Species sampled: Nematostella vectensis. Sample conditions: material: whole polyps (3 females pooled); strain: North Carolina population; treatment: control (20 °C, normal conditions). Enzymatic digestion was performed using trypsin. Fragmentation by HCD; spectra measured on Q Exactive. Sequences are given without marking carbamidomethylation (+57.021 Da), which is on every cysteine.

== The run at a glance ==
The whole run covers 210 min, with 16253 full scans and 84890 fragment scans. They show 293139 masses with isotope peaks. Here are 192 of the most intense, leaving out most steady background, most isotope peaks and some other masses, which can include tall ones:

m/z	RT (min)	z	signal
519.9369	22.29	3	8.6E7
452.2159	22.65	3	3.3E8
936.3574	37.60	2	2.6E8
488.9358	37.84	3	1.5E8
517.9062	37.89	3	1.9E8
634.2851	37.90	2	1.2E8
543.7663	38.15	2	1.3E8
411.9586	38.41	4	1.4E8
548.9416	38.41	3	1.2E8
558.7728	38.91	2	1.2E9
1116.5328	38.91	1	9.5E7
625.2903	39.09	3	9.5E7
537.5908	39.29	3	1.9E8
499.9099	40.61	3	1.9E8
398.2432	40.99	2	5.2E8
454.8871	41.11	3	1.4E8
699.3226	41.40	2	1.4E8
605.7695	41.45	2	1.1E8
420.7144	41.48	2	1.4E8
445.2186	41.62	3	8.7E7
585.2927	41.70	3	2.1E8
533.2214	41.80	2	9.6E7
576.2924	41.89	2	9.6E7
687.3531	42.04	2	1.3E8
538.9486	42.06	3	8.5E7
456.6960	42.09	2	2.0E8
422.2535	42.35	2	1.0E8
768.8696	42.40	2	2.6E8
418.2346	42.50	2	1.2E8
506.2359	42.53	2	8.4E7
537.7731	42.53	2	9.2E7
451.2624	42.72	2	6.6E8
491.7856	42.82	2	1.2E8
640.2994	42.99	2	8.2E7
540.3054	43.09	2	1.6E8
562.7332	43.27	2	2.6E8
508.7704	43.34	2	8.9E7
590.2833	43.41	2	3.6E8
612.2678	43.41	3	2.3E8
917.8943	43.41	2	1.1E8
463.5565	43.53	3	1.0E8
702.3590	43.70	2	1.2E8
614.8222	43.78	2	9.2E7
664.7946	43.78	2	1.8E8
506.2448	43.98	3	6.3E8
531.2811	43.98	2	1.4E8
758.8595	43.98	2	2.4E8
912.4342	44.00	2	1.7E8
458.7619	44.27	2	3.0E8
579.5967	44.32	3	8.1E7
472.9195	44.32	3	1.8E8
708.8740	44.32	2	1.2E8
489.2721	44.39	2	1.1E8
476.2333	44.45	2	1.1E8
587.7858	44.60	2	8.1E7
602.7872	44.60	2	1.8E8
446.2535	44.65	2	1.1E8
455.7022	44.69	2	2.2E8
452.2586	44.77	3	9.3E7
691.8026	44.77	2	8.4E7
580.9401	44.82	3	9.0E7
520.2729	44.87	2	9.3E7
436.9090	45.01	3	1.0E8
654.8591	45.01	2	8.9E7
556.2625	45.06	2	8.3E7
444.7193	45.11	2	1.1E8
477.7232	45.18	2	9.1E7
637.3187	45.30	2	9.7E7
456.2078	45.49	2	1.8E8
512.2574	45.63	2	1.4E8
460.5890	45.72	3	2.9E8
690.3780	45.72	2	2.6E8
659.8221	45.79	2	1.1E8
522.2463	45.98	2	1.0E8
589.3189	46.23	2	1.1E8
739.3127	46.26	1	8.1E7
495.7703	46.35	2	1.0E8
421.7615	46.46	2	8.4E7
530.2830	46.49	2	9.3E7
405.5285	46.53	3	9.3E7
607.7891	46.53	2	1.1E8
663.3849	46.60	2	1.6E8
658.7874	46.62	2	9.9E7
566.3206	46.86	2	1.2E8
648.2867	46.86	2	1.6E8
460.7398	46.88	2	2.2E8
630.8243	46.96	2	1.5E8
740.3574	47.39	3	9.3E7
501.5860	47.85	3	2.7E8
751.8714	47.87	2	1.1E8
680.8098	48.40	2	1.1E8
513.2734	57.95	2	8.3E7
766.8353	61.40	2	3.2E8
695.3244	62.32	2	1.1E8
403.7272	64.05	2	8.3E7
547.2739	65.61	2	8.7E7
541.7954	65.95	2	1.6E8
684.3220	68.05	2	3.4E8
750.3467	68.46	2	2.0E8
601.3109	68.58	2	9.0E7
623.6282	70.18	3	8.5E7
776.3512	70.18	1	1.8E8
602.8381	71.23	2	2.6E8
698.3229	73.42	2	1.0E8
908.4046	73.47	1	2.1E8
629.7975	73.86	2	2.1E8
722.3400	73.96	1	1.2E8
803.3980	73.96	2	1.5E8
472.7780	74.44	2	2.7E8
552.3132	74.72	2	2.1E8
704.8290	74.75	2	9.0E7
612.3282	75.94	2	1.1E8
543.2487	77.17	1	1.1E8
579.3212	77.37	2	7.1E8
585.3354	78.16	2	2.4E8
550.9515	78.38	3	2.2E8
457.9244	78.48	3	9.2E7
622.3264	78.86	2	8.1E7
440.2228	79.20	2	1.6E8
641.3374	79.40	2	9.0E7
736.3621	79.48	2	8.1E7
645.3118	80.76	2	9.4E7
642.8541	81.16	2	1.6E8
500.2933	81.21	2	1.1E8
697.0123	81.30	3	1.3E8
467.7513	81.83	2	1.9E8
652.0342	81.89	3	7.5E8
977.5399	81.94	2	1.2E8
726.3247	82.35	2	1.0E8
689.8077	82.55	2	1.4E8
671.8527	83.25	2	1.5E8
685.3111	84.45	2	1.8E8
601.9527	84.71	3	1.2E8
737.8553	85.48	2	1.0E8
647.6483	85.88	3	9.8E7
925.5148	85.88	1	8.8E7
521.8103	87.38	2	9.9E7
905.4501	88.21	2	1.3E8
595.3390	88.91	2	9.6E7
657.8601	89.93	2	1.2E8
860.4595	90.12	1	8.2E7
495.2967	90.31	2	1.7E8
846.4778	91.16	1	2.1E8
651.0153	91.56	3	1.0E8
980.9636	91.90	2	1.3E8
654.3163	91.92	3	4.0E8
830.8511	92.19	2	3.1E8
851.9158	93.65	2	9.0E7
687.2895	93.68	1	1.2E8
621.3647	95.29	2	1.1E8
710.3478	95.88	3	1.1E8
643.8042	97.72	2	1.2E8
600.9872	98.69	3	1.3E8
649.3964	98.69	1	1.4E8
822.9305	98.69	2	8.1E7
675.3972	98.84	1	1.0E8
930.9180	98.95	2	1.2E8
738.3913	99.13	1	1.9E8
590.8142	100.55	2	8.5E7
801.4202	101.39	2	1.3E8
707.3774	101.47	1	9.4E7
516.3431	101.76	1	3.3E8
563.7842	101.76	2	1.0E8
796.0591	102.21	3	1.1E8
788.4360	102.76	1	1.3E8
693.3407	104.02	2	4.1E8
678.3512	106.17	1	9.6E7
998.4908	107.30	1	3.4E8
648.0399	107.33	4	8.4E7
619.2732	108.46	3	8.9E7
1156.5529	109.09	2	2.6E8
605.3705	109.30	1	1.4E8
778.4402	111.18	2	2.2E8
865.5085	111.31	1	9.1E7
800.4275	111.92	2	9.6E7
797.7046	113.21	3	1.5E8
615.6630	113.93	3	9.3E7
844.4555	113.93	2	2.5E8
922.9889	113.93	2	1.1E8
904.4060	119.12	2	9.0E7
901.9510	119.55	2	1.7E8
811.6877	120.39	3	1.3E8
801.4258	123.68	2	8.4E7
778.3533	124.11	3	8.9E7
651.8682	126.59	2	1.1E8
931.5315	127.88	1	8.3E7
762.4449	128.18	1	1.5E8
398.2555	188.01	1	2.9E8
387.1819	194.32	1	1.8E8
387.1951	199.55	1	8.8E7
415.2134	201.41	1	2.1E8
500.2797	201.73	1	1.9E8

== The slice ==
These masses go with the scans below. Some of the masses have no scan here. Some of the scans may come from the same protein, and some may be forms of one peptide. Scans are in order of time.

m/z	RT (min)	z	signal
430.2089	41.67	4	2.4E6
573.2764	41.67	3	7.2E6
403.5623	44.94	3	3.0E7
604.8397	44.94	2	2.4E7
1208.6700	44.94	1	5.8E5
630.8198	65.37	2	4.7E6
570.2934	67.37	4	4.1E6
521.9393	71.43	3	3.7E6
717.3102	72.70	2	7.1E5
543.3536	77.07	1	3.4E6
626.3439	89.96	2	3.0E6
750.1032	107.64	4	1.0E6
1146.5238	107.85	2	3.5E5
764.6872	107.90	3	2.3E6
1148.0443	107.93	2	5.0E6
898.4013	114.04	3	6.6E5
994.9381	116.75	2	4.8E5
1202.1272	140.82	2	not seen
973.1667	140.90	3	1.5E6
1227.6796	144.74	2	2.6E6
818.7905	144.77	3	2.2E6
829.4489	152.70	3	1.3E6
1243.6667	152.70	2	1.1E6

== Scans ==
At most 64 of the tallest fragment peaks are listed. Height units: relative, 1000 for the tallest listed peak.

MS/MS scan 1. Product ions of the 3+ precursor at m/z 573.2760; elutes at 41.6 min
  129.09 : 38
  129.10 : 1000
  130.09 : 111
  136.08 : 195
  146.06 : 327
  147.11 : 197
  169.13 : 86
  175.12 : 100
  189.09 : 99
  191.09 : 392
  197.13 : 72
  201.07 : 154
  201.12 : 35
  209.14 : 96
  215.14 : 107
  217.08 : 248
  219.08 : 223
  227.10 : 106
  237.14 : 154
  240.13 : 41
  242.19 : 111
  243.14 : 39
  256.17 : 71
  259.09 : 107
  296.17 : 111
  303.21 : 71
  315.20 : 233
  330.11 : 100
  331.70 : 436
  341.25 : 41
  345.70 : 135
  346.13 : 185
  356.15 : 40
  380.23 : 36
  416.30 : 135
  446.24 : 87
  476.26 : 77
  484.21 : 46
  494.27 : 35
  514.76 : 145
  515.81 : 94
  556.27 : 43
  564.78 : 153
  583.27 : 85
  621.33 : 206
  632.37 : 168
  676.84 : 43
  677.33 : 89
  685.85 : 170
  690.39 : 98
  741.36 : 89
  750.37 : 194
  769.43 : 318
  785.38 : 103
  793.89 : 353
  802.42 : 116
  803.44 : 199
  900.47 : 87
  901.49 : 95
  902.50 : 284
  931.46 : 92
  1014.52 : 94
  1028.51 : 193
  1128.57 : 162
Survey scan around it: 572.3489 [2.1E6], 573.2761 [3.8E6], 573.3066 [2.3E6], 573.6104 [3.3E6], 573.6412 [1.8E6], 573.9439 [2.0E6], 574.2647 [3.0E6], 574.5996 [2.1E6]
Peak assignments:
mz,ion
129.10,y1-H2O
130.09,y1-NH3
147.11,y1
191.09,a2
201.07,b2-H2O
219.08,b2
303.21,y2
330.11,b3-H2O
346.13,internal SEE
416.30,y3
556.27,y9-NH3++
564.78,y9++
621.33,y10++
632.37,y5
676.84,y11-H2O++
677.33,y11-NH3++
685.85,y11++
741.36,y12-H2O++
750.37,y12++
769.43,y6
785.38,y13-NH3++
793.89,y13++
900.47,y7
1014.52,y8
1128.57,y9
Best candidate: MSEEINNMHSELRK
Conf.: near certain, 99%
Competing matches: none close
From: Uncharacterized protein (NEMVEDRAFT_v1g70038, A7S7J2)

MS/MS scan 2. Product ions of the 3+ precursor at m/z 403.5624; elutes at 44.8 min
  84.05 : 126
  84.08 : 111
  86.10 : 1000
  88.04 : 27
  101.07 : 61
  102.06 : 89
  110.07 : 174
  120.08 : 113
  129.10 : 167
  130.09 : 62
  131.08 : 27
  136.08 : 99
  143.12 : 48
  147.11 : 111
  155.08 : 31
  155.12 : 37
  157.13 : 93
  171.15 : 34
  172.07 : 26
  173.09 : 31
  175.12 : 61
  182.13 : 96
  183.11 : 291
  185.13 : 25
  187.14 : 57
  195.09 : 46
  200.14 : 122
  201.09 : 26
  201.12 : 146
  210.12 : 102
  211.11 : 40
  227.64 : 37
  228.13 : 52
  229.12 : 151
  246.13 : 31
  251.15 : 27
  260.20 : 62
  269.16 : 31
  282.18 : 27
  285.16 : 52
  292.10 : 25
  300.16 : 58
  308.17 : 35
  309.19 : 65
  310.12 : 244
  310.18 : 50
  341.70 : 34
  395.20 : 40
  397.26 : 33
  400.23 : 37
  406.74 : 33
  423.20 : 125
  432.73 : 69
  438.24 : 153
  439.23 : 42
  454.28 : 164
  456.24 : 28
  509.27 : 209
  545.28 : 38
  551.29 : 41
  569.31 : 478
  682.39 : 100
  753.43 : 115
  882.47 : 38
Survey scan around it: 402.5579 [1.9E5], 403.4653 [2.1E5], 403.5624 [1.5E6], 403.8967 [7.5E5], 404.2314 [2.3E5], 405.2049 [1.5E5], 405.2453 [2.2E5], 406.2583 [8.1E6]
Peak assignments:
mz,ion
84.05,Imm-E-H2O
84.08,Imm-K-NH3
86.10,Imm-L/I
88.04,Imm-D
101.07,a1
102.06,Imm-E
110.07,Imm-H
129.10,y1-H2O
130.09,y1-NH3
147.11,y1
157.13,internal AI-CO
173.09,internal EA-CO
185.13,internal AI
195.09,internal GH
200.14,a2
201.09,internal EA
201.12,internal VE-CO
210.12,b2-H2O
211.11,b2-NH3
227.64,y4++
228.13,b2
229.12,internal VE
251.15,internal HI
260.20,y2
285.16,y5++
300.16,internal VEA
308.17,internal GHI
309.19,b3-H2O
310.12,internal DGH
310.18,b3-NH3
397.26,y3
423.20,internal IDGH
432.73,y8-H2O++
438.24,b4-H2O
454.28,y4
456.24,b4
509.27,b5-H2O
551.29,y5-H2O
569.31,y5
682.39,y6
753.43,y7
882.47,y8
Best candidate: QVVEAIDGHIK
Conf.: near certain, 99%
Competing matches: none close
From: Uncharacterized protein (NEMVEDRAFT_v1g70038, A7S7J2)

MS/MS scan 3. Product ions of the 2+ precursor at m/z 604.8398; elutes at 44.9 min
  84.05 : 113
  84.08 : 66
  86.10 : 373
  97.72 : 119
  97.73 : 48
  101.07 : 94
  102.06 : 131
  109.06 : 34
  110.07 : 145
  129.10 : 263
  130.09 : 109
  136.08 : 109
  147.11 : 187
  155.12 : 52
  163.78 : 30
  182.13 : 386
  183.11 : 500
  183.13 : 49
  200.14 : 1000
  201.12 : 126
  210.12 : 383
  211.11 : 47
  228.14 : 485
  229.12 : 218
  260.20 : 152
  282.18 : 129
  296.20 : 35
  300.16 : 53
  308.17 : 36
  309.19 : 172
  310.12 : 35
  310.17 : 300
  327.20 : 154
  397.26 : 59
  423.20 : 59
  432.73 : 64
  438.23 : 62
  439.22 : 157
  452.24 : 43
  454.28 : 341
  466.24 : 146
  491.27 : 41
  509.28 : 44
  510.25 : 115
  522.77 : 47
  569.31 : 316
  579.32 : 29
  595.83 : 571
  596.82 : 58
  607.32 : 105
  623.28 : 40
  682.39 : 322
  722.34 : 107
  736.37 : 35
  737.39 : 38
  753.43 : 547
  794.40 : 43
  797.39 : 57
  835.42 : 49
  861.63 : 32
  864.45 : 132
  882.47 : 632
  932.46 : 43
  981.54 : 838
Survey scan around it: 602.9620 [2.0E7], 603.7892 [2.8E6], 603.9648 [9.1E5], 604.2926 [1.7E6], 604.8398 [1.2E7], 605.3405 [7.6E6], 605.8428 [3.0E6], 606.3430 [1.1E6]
The same neutral mass as scan 2, in a different charge state and at about the same time. Recurring here: scan 2's y1, y2, y3, y4, y5, y6, y7 and y8.
Peak assignments:
mz,ion
84.05,Imm-E-H2O
84.08,Imm-K-NH3
86.10,Imm-L/I
101.07,a1
102.06,Imm-E
110.07,Imm-H
129.10,y1-H2O
130.09,y1-NH3
147.11,y1
200.14,a2
201.12,internal VE-CO
210.12,b2-H2O
211.11,b2-NH3
228.14,b2
229.12,internal VE
260.20,y2
300.16,internal VEA
308.17,internal GHI
309.19,b3-H2O
310.12,internal DGH
310.17,b3-NH3
327.20,b3
397.26,y3
423.20,internal IDGH
432.73,y8-H2O++
438.23,b4-H2O
439.22,b4-NH3
454.28,y4
466.24,b9-H2O++
491.27,y9++
509.28,b5-H2O
510.25,b5-NH3
522.77,b10-H2O++
569.31,y5
595.83,p-H2O++
682.39,y6
737.39,b7-H2O
753.43,y7
794.40,b8-H2O
864.45,y8-H2O
882.47,y8
932.46,b9-NH3
981.54,y9
Best candidate: QVVEAIDGHIK
Conf.: near certain, 99%
Competing matches: none close
From: Uncharacterized protein (NEMVEDRAFT_v1g70038, A7S7J2)

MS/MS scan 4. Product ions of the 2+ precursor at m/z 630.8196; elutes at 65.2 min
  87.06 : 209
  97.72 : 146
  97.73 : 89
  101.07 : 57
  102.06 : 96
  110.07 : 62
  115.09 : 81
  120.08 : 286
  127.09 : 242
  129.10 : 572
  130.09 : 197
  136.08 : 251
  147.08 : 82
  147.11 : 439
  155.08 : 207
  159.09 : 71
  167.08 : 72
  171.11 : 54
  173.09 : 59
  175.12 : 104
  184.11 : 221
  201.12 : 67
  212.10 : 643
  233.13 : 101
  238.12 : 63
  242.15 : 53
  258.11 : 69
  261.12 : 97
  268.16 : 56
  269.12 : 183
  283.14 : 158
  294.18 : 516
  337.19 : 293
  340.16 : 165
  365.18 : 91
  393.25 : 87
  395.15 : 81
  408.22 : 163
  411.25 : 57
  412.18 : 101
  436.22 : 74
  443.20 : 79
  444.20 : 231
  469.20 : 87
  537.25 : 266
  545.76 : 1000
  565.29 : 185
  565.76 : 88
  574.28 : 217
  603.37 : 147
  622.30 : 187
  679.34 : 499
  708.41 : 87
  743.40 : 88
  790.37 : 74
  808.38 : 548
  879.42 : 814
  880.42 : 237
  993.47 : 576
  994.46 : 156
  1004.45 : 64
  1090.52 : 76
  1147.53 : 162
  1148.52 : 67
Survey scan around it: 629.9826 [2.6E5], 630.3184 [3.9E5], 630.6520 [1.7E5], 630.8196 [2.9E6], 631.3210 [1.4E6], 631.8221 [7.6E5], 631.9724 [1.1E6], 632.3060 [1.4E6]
Peak assignments:
mz,ion
87.06,Imm-N
102.06,Imm-E
120.08,Imm-F
127.09,internal GP-CO
129.10,y1-H2O
130.09,y1-NH3
147.11,y1
155.08,internal GP
171.11,b2
184.11,internal PN-CO
212.10,internal PN
268.16,b3
269.12,internal GPN
283.14,internal PNA
294.18,y2
340.16,internal GPNA
365.18,b4-NH3
393.25,y3
412.18,internal PNAE
436.22,b5-NH3
537.25,y10-NH3++
545.76,y10++
565.29,y5
565.76,y11-NH3++
574.28,y11++
622.30,p-NH3++
679.34,y6
790.37,y7-H2O
808.38,y7
879.42,y8
993.47,y9
1090.52,y10
1147.53,y11
Best candidate: LGPNAENGDVFK
Conf.: near certain, 99%
Competing matches: none close
From: Uncharacterized protein (NEMVEDRAFT_v1g70038, A7S7J2)

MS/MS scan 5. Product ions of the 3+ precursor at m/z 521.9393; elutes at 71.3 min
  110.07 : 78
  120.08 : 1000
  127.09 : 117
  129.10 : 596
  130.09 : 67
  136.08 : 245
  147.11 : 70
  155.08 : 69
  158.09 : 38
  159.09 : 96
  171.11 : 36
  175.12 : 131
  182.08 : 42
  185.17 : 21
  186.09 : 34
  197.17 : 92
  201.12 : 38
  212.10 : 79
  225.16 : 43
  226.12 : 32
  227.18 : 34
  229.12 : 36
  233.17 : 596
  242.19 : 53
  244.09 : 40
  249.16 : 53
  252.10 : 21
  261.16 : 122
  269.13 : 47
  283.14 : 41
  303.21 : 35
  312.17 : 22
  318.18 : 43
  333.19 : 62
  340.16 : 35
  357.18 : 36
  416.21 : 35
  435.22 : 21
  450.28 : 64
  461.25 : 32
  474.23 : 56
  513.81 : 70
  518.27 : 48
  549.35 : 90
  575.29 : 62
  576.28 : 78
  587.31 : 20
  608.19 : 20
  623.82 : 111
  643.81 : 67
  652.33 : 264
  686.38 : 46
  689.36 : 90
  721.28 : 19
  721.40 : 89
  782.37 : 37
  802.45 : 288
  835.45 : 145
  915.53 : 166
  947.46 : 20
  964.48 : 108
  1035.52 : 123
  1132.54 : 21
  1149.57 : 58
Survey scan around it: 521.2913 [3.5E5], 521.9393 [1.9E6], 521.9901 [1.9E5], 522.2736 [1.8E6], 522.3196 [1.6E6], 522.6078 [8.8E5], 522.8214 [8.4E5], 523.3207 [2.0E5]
Peak assignments:
mz,ion
120.08,Imm-F
127.09,internal GP-CO
155.08,internal GP
158.09,y1-NH3
171.11,internal LG
175.12,y1
186.09,internal NA
212.10,internal PN
233.17,a2
244.09,internal EN
261.16,b2
269.13,internal GPN
283.14,internal PNA
303.21,y2
318.18,b3
340.16,internal GPNA
416.21,y11+++
435.22,y12+++
450.28,y3
474.23,y8-NH3++
518.27,y9++
549.35,y4
575.29,y10++
623.82,y11++
643.81,y12-NH3++
652.33,y12++
721.40,y6
835.45,y7
947.46,y8-NH3
964.48,y8
1035.52,y9
1132.54,y10-NH3
1149.57,y10
Best candidate: FLGPNAENGDVFKR
Conf.: near certain, 99%
Competing matches: none close
From: Uncharacterized protein (NEMVEDRAFT_v1g70038, A7S7J2)

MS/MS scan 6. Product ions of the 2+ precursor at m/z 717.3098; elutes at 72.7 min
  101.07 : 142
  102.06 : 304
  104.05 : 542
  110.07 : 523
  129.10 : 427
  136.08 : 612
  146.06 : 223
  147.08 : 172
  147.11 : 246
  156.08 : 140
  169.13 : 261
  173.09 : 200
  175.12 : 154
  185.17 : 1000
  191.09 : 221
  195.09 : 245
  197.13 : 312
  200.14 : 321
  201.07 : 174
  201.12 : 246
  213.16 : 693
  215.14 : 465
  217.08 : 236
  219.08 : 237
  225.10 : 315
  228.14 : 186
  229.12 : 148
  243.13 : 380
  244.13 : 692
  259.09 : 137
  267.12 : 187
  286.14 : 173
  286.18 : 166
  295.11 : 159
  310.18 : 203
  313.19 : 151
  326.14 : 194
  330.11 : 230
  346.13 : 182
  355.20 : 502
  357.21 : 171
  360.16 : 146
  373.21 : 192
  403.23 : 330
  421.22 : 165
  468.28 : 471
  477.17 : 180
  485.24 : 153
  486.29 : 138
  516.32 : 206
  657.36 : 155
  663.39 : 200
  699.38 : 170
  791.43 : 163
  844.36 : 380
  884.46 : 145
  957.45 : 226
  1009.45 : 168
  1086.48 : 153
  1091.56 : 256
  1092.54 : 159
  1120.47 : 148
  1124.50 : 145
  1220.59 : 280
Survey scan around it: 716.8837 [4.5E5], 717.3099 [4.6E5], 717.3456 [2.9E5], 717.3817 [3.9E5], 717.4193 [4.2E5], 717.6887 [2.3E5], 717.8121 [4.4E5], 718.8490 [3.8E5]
Compared with scan 1, the neutral mass is about 284.20 Da lighter. Recurring here: that scan's b2. Shifted by that mass: that scan's y6 to 485.24 (y4 here), y9 to 844.36 (y7 here).
Peak assignments:
mz,ion
102.06,Imm-E
104.05,Imm-M
110.07,Imm-H
191.09,a2
201.07,b2-H2O
219.08,b2
243.13,y2-H2O
330.11,b3-H2O
477.17,b4
485.24,y4
844.36,y7
957.45,y8
1086.48,y9
Best candidate: MSEEINNMHSEL
Conf.: very likely, 90%
Competing matches: none close
From: Uncharacterized protein (NEMVEDRAFT_v1g70038, A7S7J2)

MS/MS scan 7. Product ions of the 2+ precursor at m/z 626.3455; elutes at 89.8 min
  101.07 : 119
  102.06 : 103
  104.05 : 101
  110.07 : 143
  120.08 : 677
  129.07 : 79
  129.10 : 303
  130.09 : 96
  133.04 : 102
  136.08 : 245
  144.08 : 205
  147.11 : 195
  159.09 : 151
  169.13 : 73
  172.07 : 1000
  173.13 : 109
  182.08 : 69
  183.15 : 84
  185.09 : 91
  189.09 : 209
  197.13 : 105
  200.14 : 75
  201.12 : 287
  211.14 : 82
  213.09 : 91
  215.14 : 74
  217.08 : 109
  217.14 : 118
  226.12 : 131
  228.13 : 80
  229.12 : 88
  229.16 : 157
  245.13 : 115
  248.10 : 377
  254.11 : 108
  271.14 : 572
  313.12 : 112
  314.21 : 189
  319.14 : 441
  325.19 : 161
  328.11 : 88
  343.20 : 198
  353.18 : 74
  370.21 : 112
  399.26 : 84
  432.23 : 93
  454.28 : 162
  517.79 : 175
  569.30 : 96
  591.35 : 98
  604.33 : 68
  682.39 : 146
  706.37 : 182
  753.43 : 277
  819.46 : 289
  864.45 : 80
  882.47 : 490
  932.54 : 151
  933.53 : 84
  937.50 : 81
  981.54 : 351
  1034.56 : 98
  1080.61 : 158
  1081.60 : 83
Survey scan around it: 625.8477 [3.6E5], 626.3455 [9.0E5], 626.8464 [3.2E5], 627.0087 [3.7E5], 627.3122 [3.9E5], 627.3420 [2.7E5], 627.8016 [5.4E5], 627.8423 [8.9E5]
Relative to scan 2, this peptide measures about 43.01 Da heavier. Shared peaks include that scan's y1, y4, y5, y6, y7 and y8. Moved by the same mass: that scan's b2 to 271.14.
Peak assignments:
mz,ion
101.07,Imm-Q
102.06,Imm-E
110.07,Imm-H
129.10,y1-H2O
130.09,y1-NH3
144.08,a1
147.11,y1
172.07,b1
254.11,b2-NH3
271.14,b2
353.18,b3-NH3
370.21,b3
454.28,y4
569.30,y5
682.39,y6
753.43,y7
882.47,y8
981.54,y9
1080.61,y10
Best candidate: (carb)-QVVEAIDGHIK
Conf.: very likely, 85%
Competing matches: something unlisted, long shot, 15%
From: Uncharacterized protein (NEMVEDRAFT_v1g70038, A7S7J2)

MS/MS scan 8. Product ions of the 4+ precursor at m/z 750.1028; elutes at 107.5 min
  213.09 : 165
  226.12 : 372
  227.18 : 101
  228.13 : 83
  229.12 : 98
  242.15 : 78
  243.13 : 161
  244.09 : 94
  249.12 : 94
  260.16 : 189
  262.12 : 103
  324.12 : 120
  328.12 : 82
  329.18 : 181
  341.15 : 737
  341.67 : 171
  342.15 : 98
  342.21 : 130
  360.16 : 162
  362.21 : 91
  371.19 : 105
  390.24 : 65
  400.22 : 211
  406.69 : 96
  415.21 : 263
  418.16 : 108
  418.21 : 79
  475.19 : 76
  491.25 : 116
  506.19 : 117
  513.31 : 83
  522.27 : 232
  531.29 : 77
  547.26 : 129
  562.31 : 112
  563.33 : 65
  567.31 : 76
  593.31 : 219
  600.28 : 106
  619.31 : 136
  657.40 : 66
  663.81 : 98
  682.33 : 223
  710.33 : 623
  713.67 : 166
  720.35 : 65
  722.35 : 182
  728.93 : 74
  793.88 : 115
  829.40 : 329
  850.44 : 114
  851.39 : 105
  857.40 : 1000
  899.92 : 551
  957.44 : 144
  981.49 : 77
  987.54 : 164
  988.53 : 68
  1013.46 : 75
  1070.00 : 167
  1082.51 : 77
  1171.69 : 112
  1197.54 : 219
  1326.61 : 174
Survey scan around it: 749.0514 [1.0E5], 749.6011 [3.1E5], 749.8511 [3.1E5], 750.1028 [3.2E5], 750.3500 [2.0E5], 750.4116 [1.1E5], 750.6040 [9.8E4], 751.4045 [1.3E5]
Peak assignments:
mz,ion
213.09,internal DP
226.12,internal PQ
244.09,internal EN
328.12,internal DPD
329.18,internal KEA
341.15,internal PQD
360.16,internal PDF
362.21,internal FIT
415.21,b3-H2O
475.19,internal DPDF
491.25,y8++
522.27,y4
547.26,b4
593.31,y5
600.28,y15+++
663.81,y11++
682.33,a5
710.33,b5
713.67,y18+++
720.35,y12++
722.35,y6
793.88,y13++
829.40,a6
850.44,y7
851.39,y14++
857.40,b6
899.92,y15++
957.44,y16++
981.49,y8
1070.00,y18++
1082.51,b8
1197.54,b9
1326.61,y11
Best candidate: FRENYFPQDPDFITDEMKEAPSYR picked at isotope +2
Conf.: near certain, 99%
Competing matches: none close
From: Uncharacterized protein (NEMVEDRAFT_v1g70038, A7S7J2)

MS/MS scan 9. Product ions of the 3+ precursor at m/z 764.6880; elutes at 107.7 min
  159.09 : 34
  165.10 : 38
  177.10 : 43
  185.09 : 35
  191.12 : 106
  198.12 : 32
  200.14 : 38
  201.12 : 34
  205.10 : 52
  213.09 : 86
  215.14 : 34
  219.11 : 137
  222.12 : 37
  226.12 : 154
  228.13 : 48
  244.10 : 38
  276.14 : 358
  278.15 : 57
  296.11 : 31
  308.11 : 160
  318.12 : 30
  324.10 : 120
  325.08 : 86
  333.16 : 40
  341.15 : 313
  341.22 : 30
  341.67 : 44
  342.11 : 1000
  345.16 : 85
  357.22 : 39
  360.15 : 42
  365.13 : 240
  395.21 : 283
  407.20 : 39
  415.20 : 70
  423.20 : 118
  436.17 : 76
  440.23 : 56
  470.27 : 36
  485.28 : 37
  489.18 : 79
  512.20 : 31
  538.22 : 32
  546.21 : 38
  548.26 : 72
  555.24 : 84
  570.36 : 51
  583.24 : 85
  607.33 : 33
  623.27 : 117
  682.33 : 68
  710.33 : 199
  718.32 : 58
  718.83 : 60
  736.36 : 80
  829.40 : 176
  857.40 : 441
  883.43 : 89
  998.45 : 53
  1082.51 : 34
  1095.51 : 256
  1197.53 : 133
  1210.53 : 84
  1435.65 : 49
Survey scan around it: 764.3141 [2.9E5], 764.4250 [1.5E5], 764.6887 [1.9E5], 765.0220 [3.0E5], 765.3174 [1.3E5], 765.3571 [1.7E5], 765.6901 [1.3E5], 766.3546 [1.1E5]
Peak assignments:
mz,ion
278.15,y2
341.15,internal PQD
360.15,internal PDF
407.20,y3
548.26,y9++
623.27,y5
682.33,a5
710.33,b5
718.32,y12++
718.83,y12++ M+1
736.36,y6
829.40,a6
857.40,b6
883.43,y7
998.45,y8
1082.51,b8
1095.51,y9
1197.53,b9
1210.53,y10
1435.65,y12
Best candidate: FRENYFPQDPDFITDEMK
Conf.: near certain, 99%
Competing matches: none close
From: Uncharacterized protein (NEMVEDRAFT_v1g70038, A7S7J2)

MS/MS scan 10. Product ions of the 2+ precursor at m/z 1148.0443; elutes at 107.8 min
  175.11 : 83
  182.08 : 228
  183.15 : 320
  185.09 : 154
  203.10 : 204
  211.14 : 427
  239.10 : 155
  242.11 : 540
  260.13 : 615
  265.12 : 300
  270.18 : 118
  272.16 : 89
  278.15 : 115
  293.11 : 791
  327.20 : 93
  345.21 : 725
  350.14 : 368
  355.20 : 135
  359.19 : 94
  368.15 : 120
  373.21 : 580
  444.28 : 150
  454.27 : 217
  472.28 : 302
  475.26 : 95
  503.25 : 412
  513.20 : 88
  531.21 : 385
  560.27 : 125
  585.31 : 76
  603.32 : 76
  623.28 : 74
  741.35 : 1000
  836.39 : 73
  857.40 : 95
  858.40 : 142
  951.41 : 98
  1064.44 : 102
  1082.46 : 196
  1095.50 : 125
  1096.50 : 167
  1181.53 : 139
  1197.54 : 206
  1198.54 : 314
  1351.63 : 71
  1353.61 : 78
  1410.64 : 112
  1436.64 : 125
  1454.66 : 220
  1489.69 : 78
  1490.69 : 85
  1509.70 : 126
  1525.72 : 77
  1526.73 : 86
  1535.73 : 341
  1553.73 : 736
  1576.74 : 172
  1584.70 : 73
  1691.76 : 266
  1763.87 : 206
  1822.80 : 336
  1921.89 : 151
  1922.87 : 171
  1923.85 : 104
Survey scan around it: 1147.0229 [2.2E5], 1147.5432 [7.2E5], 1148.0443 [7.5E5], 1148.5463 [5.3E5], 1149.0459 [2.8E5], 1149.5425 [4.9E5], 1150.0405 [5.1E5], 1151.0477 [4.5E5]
Peak assignments: nothing assigned
Best candidate: no confident match

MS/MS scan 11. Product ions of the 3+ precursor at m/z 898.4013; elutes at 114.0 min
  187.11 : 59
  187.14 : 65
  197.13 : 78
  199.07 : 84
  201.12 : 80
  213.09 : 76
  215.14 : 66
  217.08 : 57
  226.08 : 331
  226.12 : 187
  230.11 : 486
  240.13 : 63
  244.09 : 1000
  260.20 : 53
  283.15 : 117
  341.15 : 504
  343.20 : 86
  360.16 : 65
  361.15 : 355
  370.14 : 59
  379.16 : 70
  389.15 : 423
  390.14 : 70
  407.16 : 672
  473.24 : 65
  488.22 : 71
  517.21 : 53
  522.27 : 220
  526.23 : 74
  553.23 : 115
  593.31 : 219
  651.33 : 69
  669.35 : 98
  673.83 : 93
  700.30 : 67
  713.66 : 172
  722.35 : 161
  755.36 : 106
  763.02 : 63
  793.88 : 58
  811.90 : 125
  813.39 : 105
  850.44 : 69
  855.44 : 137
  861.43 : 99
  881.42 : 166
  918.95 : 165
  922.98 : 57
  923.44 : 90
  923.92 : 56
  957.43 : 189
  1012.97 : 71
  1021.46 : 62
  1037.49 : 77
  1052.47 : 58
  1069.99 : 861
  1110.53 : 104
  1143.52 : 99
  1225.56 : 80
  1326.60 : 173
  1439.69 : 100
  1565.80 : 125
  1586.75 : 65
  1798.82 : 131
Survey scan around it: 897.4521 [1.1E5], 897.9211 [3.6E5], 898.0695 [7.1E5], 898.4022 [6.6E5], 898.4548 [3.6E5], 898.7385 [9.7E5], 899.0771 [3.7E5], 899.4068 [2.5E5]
Peak assignments:
mz,ion
187.14,internal IT-CO
197.13,internal IT-H2O
199.07,internal TD-H2O
213.09,internal DP
215.14,internal IT
217.08,internal TD
226.08,b2-H2O
226.12,internal PQ
244.09,b2
341.15,internal PQD
360.16,internal PDF
379.16,a3
389.15,b3-H2O
407.16,b3
473.24,internal PDFI
488.22,internal FPQD
522.27,y4
553.23,internal PQDPD
593.31,y5
700.30,internal PQDPDF
722.35,y6
793.88,y13++
850.44,y7
957.43,y16++
1012.97,y17-NH3++
1021.46,y17++
1069.99,y18++
1110.53,y9
1143.52,y19++
1225.56,y10
1326.60,y11
1439.69,y12
1586.75,y13
1798.82,y15
Best candidate: ENYFPQDPDFITDEMKEAPSYR picked at isotope +1
Conf.: very likely, 90%
Competing matches: none close
From: Uncharacterized protein (NEMVEDRAFT_v1g70038, A7S7J2)

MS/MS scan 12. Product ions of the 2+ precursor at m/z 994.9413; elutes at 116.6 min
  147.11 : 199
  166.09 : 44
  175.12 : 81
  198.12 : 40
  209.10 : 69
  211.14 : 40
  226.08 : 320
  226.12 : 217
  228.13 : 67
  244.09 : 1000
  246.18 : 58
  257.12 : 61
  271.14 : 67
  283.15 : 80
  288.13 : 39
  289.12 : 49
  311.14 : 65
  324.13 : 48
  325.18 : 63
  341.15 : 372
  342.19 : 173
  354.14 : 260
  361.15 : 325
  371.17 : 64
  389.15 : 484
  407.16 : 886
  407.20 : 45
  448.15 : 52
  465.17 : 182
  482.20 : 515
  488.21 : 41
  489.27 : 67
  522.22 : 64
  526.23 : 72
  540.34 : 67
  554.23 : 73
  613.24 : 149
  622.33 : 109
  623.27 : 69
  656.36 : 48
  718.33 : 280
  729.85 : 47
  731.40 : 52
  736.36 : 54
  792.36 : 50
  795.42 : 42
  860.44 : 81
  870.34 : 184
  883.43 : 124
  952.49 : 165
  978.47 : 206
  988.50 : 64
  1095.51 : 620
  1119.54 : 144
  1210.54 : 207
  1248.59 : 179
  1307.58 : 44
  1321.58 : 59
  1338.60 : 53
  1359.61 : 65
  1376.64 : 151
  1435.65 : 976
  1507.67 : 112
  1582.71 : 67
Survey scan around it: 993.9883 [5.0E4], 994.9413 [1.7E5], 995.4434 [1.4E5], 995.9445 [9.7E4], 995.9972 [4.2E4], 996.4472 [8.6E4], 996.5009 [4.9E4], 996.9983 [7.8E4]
Compared with scan 9, this peptide measures about 303.17 Da lighter. Shared peaks include that scan's y3, y5, y6, y7, y9, y10, y12 and y12++. Moved by the same mass: that scan's b5 to 407.16 (b3 here), b6 to 554.23 (b4 here).
Peak assignments:
mz,ion
147.11,y1
198.12,internal PQ-CO
226.08,b2-H2O
226.12,internal PQ
244.09,b2
283.15,internal YF-CO
311.14,internal YF
341.15,internal PQD
389.15,b3-H2O
407.16,b3
407.20,y3
488.21,internal FPQD
522.22,y4
526.23,a4
554.23,b4
623.27,y5
718.33,y12++
736.36,y6
883.43,y7
1095.51,y9
1210.54,y10
1321.58,y11-NH3
1338.60,y11
1435.65,y12
1582.71,y13
Best candidate: ENYFPQDPDFITDEMK
Conf.: near certain, 99%
Competing matches: none close
From: Uncharacterized protein (NEMVEDRAFT_v1g70038, A7S7J2)

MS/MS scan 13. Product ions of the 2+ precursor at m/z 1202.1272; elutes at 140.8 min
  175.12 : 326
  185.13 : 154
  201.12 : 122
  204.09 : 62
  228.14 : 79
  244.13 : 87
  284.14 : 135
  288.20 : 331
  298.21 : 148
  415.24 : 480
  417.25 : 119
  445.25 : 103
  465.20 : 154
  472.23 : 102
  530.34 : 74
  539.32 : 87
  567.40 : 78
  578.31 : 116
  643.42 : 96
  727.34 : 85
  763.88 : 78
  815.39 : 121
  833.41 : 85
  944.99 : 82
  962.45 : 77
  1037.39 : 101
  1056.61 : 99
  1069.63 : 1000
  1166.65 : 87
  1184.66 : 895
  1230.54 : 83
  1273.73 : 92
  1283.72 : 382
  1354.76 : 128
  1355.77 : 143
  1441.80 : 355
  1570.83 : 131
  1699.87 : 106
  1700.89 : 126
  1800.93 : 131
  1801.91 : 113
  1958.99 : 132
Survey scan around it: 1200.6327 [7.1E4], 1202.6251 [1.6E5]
Peak assignments:
mz,ion
175.12,y1
185.13,b2
288.20,y2
298.21,b3
417.25,y3
445.25,b4
530.34,y4
539.32,b6-CH4SO
643.42,y5
815.39,b8-H2O
833.41,b8
962.45,b9
1069.63,y9
1166.65,y10-H2O
1184.66,y10
1283.72,y11
1354.76,y12
1355.77,y12 M+1
1441.80,y13
1570.83,y14
1699.87,y15
1800.93,y16
1958.99,y18
Best candidate: IAIM(ox)GTTEESAVDPLTDILELR
Conf.: near certain, 99%
Competing matches: none close
From: a variant or close relative of Uncharacterized protein (NEMVEDRAFT_v1g70038, A7S7J2)

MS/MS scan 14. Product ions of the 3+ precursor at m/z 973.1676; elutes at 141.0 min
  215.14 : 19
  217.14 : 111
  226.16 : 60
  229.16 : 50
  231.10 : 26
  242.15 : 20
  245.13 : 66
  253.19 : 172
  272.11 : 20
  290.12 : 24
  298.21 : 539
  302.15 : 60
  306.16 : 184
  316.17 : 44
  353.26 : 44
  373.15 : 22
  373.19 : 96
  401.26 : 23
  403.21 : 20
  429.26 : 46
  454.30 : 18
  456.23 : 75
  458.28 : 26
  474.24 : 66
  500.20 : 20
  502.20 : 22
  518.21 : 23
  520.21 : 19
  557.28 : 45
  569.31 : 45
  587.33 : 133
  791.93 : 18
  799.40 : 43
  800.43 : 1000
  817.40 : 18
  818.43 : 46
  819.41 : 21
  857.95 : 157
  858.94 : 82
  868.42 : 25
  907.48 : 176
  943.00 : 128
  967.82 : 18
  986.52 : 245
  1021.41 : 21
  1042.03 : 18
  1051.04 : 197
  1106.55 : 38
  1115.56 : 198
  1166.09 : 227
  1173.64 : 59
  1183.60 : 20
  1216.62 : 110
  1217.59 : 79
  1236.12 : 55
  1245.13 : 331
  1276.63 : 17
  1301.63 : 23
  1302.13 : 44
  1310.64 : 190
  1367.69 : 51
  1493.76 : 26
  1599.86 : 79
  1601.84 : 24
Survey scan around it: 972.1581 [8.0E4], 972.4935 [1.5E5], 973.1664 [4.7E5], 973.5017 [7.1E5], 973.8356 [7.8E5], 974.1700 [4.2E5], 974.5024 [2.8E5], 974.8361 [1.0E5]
Peak assignments:
mz,ion
215.14,internal LT
217.14,internal IM-CO
231.10,internal TE
245.13,internal IM
272.11,internal MGT-H2O
290.12,internal MGT
298.21,b3
302.15,internal IMG
306.16,y2
316.17,internal AIM
373.19,internal AIMG
401.26,a4
403.21,internal IMGT
429.26,b4
474.24,y7++
569.31,b6-H2O
587.33,b6
791.93,y13-NH3++
799.40,b8-H2O
800.43,y13++
818.43,y6
857.95,y14++
907.48,y15++
943.00,y16++
986.52,y17++
1042.03,y18-H2O++
1051.04,y18++
1106.55,y19-H2O++
1115.56,y19++
1166.09,y20++
1173.64,y9
1216.62,y21++
1236.12,y22-H2O++
1245.13,y22++
1301.63,y23-H2O++
1302.13,y23-NH3++
1310.64,y23++
1599.86,y13
Best candidate: IAIMGTTEESAVDPLTDILELRNEMR
Conf.: near certain, 99%
Competing matches: none close
From: a variant or close relative of Uncharacterized protein (NEMVEDRAFT_v1g70038, A7S7J2)

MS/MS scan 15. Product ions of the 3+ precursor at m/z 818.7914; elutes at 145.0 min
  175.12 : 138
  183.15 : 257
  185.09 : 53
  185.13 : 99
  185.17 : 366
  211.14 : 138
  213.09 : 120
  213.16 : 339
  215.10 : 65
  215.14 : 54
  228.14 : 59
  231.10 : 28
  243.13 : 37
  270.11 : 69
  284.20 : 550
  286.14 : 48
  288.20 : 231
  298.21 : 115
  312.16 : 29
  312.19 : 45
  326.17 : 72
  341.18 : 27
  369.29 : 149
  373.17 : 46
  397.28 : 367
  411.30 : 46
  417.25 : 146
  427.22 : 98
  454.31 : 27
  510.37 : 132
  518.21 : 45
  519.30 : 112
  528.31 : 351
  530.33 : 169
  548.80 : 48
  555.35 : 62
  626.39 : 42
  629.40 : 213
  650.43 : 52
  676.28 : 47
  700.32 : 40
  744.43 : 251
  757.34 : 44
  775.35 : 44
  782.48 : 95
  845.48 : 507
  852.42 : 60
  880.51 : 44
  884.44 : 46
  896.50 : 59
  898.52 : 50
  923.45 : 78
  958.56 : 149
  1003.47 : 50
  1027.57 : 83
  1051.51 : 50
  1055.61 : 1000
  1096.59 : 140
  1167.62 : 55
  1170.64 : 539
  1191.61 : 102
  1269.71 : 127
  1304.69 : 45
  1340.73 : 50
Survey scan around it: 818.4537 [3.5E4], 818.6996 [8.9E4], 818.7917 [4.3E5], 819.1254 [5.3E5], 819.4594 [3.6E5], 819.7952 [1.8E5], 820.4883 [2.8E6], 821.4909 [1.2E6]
Peak assignments:
mz,ion
175.12,y1
183.15,internal PL-CO
185.09,internal DP-CO
185.13,internal IA
185.17,a2
211.14,internal PL
213.09,internal DP
213.16,b2
215.10,internal VD
215.14,internal LT
231.10,internal TE
243.13,internal IE
284.20,b3
286.14,internal AVD
288.20,y2
298.21,internal IAI
312.16,internal VDP
312.19,internal PLT
326.17,internal DPL
369.29,a4
373.17,internal SAVD
397.28,b4
411.30,internal IAIL
417.25,y3
427.22,internal DPLT
510.37,b5
519.30,y9-H2O++
528.31,y9++
530.33,y4
629.40,y5
650.43,b7-H2O
744.43,y6
845.48,y7
880.51,b9-H2O
958.56,y8
1027.57,b10
1055.61,y9
1096.59,b11-H2O
1167.62,b12-H2O
1170.64,y10
1269.71,y11
Best candidate: VIAILGTTEESAVDPLTDVIELR
Conf.: near certain, 99%
Competing matches: none close
From: a variant or close relative of Uncharacterized protein (NEMVEDRAFT_v1g70038, A7S7J2)

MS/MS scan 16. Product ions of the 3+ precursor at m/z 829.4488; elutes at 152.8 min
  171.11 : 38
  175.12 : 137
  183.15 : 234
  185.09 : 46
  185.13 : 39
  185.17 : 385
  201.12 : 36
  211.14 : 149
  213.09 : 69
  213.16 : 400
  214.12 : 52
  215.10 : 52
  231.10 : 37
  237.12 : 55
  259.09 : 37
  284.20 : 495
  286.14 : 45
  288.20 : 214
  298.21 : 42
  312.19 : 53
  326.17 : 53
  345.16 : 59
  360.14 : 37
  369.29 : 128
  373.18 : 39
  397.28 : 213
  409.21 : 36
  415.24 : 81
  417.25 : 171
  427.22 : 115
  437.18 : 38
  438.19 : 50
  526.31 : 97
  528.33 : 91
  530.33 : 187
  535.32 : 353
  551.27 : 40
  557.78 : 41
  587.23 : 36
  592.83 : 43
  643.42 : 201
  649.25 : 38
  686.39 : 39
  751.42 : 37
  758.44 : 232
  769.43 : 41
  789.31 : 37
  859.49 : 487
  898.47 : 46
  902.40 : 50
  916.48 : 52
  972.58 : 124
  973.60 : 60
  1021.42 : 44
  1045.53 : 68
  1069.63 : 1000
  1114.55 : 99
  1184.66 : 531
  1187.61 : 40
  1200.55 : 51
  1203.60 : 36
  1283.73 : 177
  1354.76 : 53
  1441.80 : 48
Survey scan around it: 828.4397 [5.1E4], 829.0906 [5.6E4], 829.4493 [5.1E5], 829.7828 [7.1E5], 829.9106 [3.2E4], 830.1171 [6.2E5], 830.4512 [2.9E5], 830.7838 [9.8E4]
Against scan 13, this peptide measures about 83.08 Da heavier. Shared peaks include that scan's y3, y4, y5, y9, y10, y11, y12 and y13. Shifted by that mass: scan 13's b4 to 528.33 (b5 here), b8 to 916.48 (b9 here), b9 to 1045.53 (b10 here).
Peak assignments:
mz,ion
171.11,internal AV
175.12,y1
183.15,internal PL-CO
185.09,internal DP-CO
185.13,internal IA
185.17,a2
211.14,internal PL
213.09,internal DP
213.16,b2
215.10,internal VD
231.10,internal TE
259.09,internal EE
284.20,b3
286.14,internal AVD
288.20,y2
298.21,internal IAI
312.19,internal PLT
326.17,internal DPL
360.14,internal TEE
369.29,a4
373.18,internal SAVD
397.28,b4
417.25,y3
427.22,internal DPLT
526.31,y9-H2O++
528.33,b5
530.33,y4
535.32,y9++
592.83,y10++
643.42,y5
686.39,b7
758.44,y6
769.43,b8-H2O
859.49,y7
898.47,b9-H2O
916.48,b9
972.58,y8
1045.53,b10
1069.63,y9
1114.55,b11-H2O
1184.66,y10
1203.60,b12
1283.73,y11
1354.76,y12
1441.80,y13
Best candidate: VIAIMGTTEESAVDPLTDILELR
Conf.: near certain, 99%
Competing matches: none close
From: a variant or close relative of Uncharacterized protein (NEMVEDRAFT_v1g70038, A7S7J2)

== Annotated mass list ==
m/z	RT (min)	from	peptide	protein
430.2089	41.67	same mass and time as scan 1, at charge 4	MSEEINNMHSELRK	Uncharacterized protein (A7S7J2)
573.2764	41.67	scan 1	MSEEINNMHSELRK	Uncharacterized protein (A7S7J2)
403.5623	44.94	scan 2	QVVEAIDGHIK	Uncharacterized protein (A7S7J2)
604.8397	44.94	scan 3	QVVEAIDGHIK	Uncharacterized protein (A7S7J2)
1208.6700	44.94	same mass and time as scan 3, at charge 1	QVVEAIDGHIK	Uncharacterized protein (A7S7J2)
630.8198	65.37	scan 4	LGPNAENGDVFK	Uncharacterized protein (A7S7J2)
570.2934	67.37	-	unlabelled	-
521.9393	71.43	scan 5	FLGPNAENGDVFKR	Uncharacterized protein (A7S7J2)
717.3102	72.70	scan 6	MSEEINNMHSEL	Uncharacterized protein (A7S7J2)
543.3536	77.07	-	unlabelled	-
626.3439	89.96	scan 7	(carb)-QVVEAIDGHIK	Uncharacterized protein (A7S7J2)
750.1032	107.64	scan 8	FRENYFPQDPDFITDEMKEAPSYR picked at isotope +2	Uncharacterized protein (A7S7J2)
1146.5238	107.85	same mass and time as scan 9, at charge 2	FRENYFPQDPDFITDEMK	Uncharacterized protein (A7S7J2)
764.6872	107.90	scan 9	FRENYFPQDPDFITDEMK	Uncharacterized protein (A7S7J2)
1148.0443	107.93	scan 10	unlabelled	-
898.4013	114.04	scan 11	ENYFPQDPDFITDEMKEAPSYR picked at isotope +1	Uncharacterized protein (A7S7J2)
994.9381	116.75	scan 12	ENYFPQDPDFITDEMK	Uncharacterized protein (A7S7J2)
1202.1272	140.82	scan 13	IAIM(ox)GTTEESAVDPLTDILELR	a variant or close relative of Uncharacterized protein (A7S7J2)
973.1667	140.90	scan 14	IAIMGTTEESAVDPLTDILELRNEMR	a variant or close relative of Uncharacterized protein (A7S7J2)
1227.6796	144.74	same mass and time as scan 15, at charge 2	VIAILGTTEESAVDPLTDVIELR	a variant or close relative of Uncharacterized protein (A7S7J2)
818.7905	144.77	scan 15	VIAILGTTEESAVDPLTDVIELR	a variant or close relative of Uncharacterized protein (A7S7J2)
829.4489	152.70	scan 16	VIAIMGTTEESAVDPLTDILELR	a variant or close relative of Uncharacterized protein (A7S7J2)
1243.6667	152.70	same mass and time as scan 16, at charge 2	VIAIMGTTEESAVDPLTDILELR	a variant or close relative of Uncharacterized protein (A7S7J2)

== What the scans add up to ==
- Scans 1, 2, 3, 4, 5, 6, 7, 8, 9, 11, 12, 13, 14, 15 and 16: 13 peptides of Uncharacterized protein (NEMVEDRAFT_v1g70038, A7S7J2) or of its close relatives.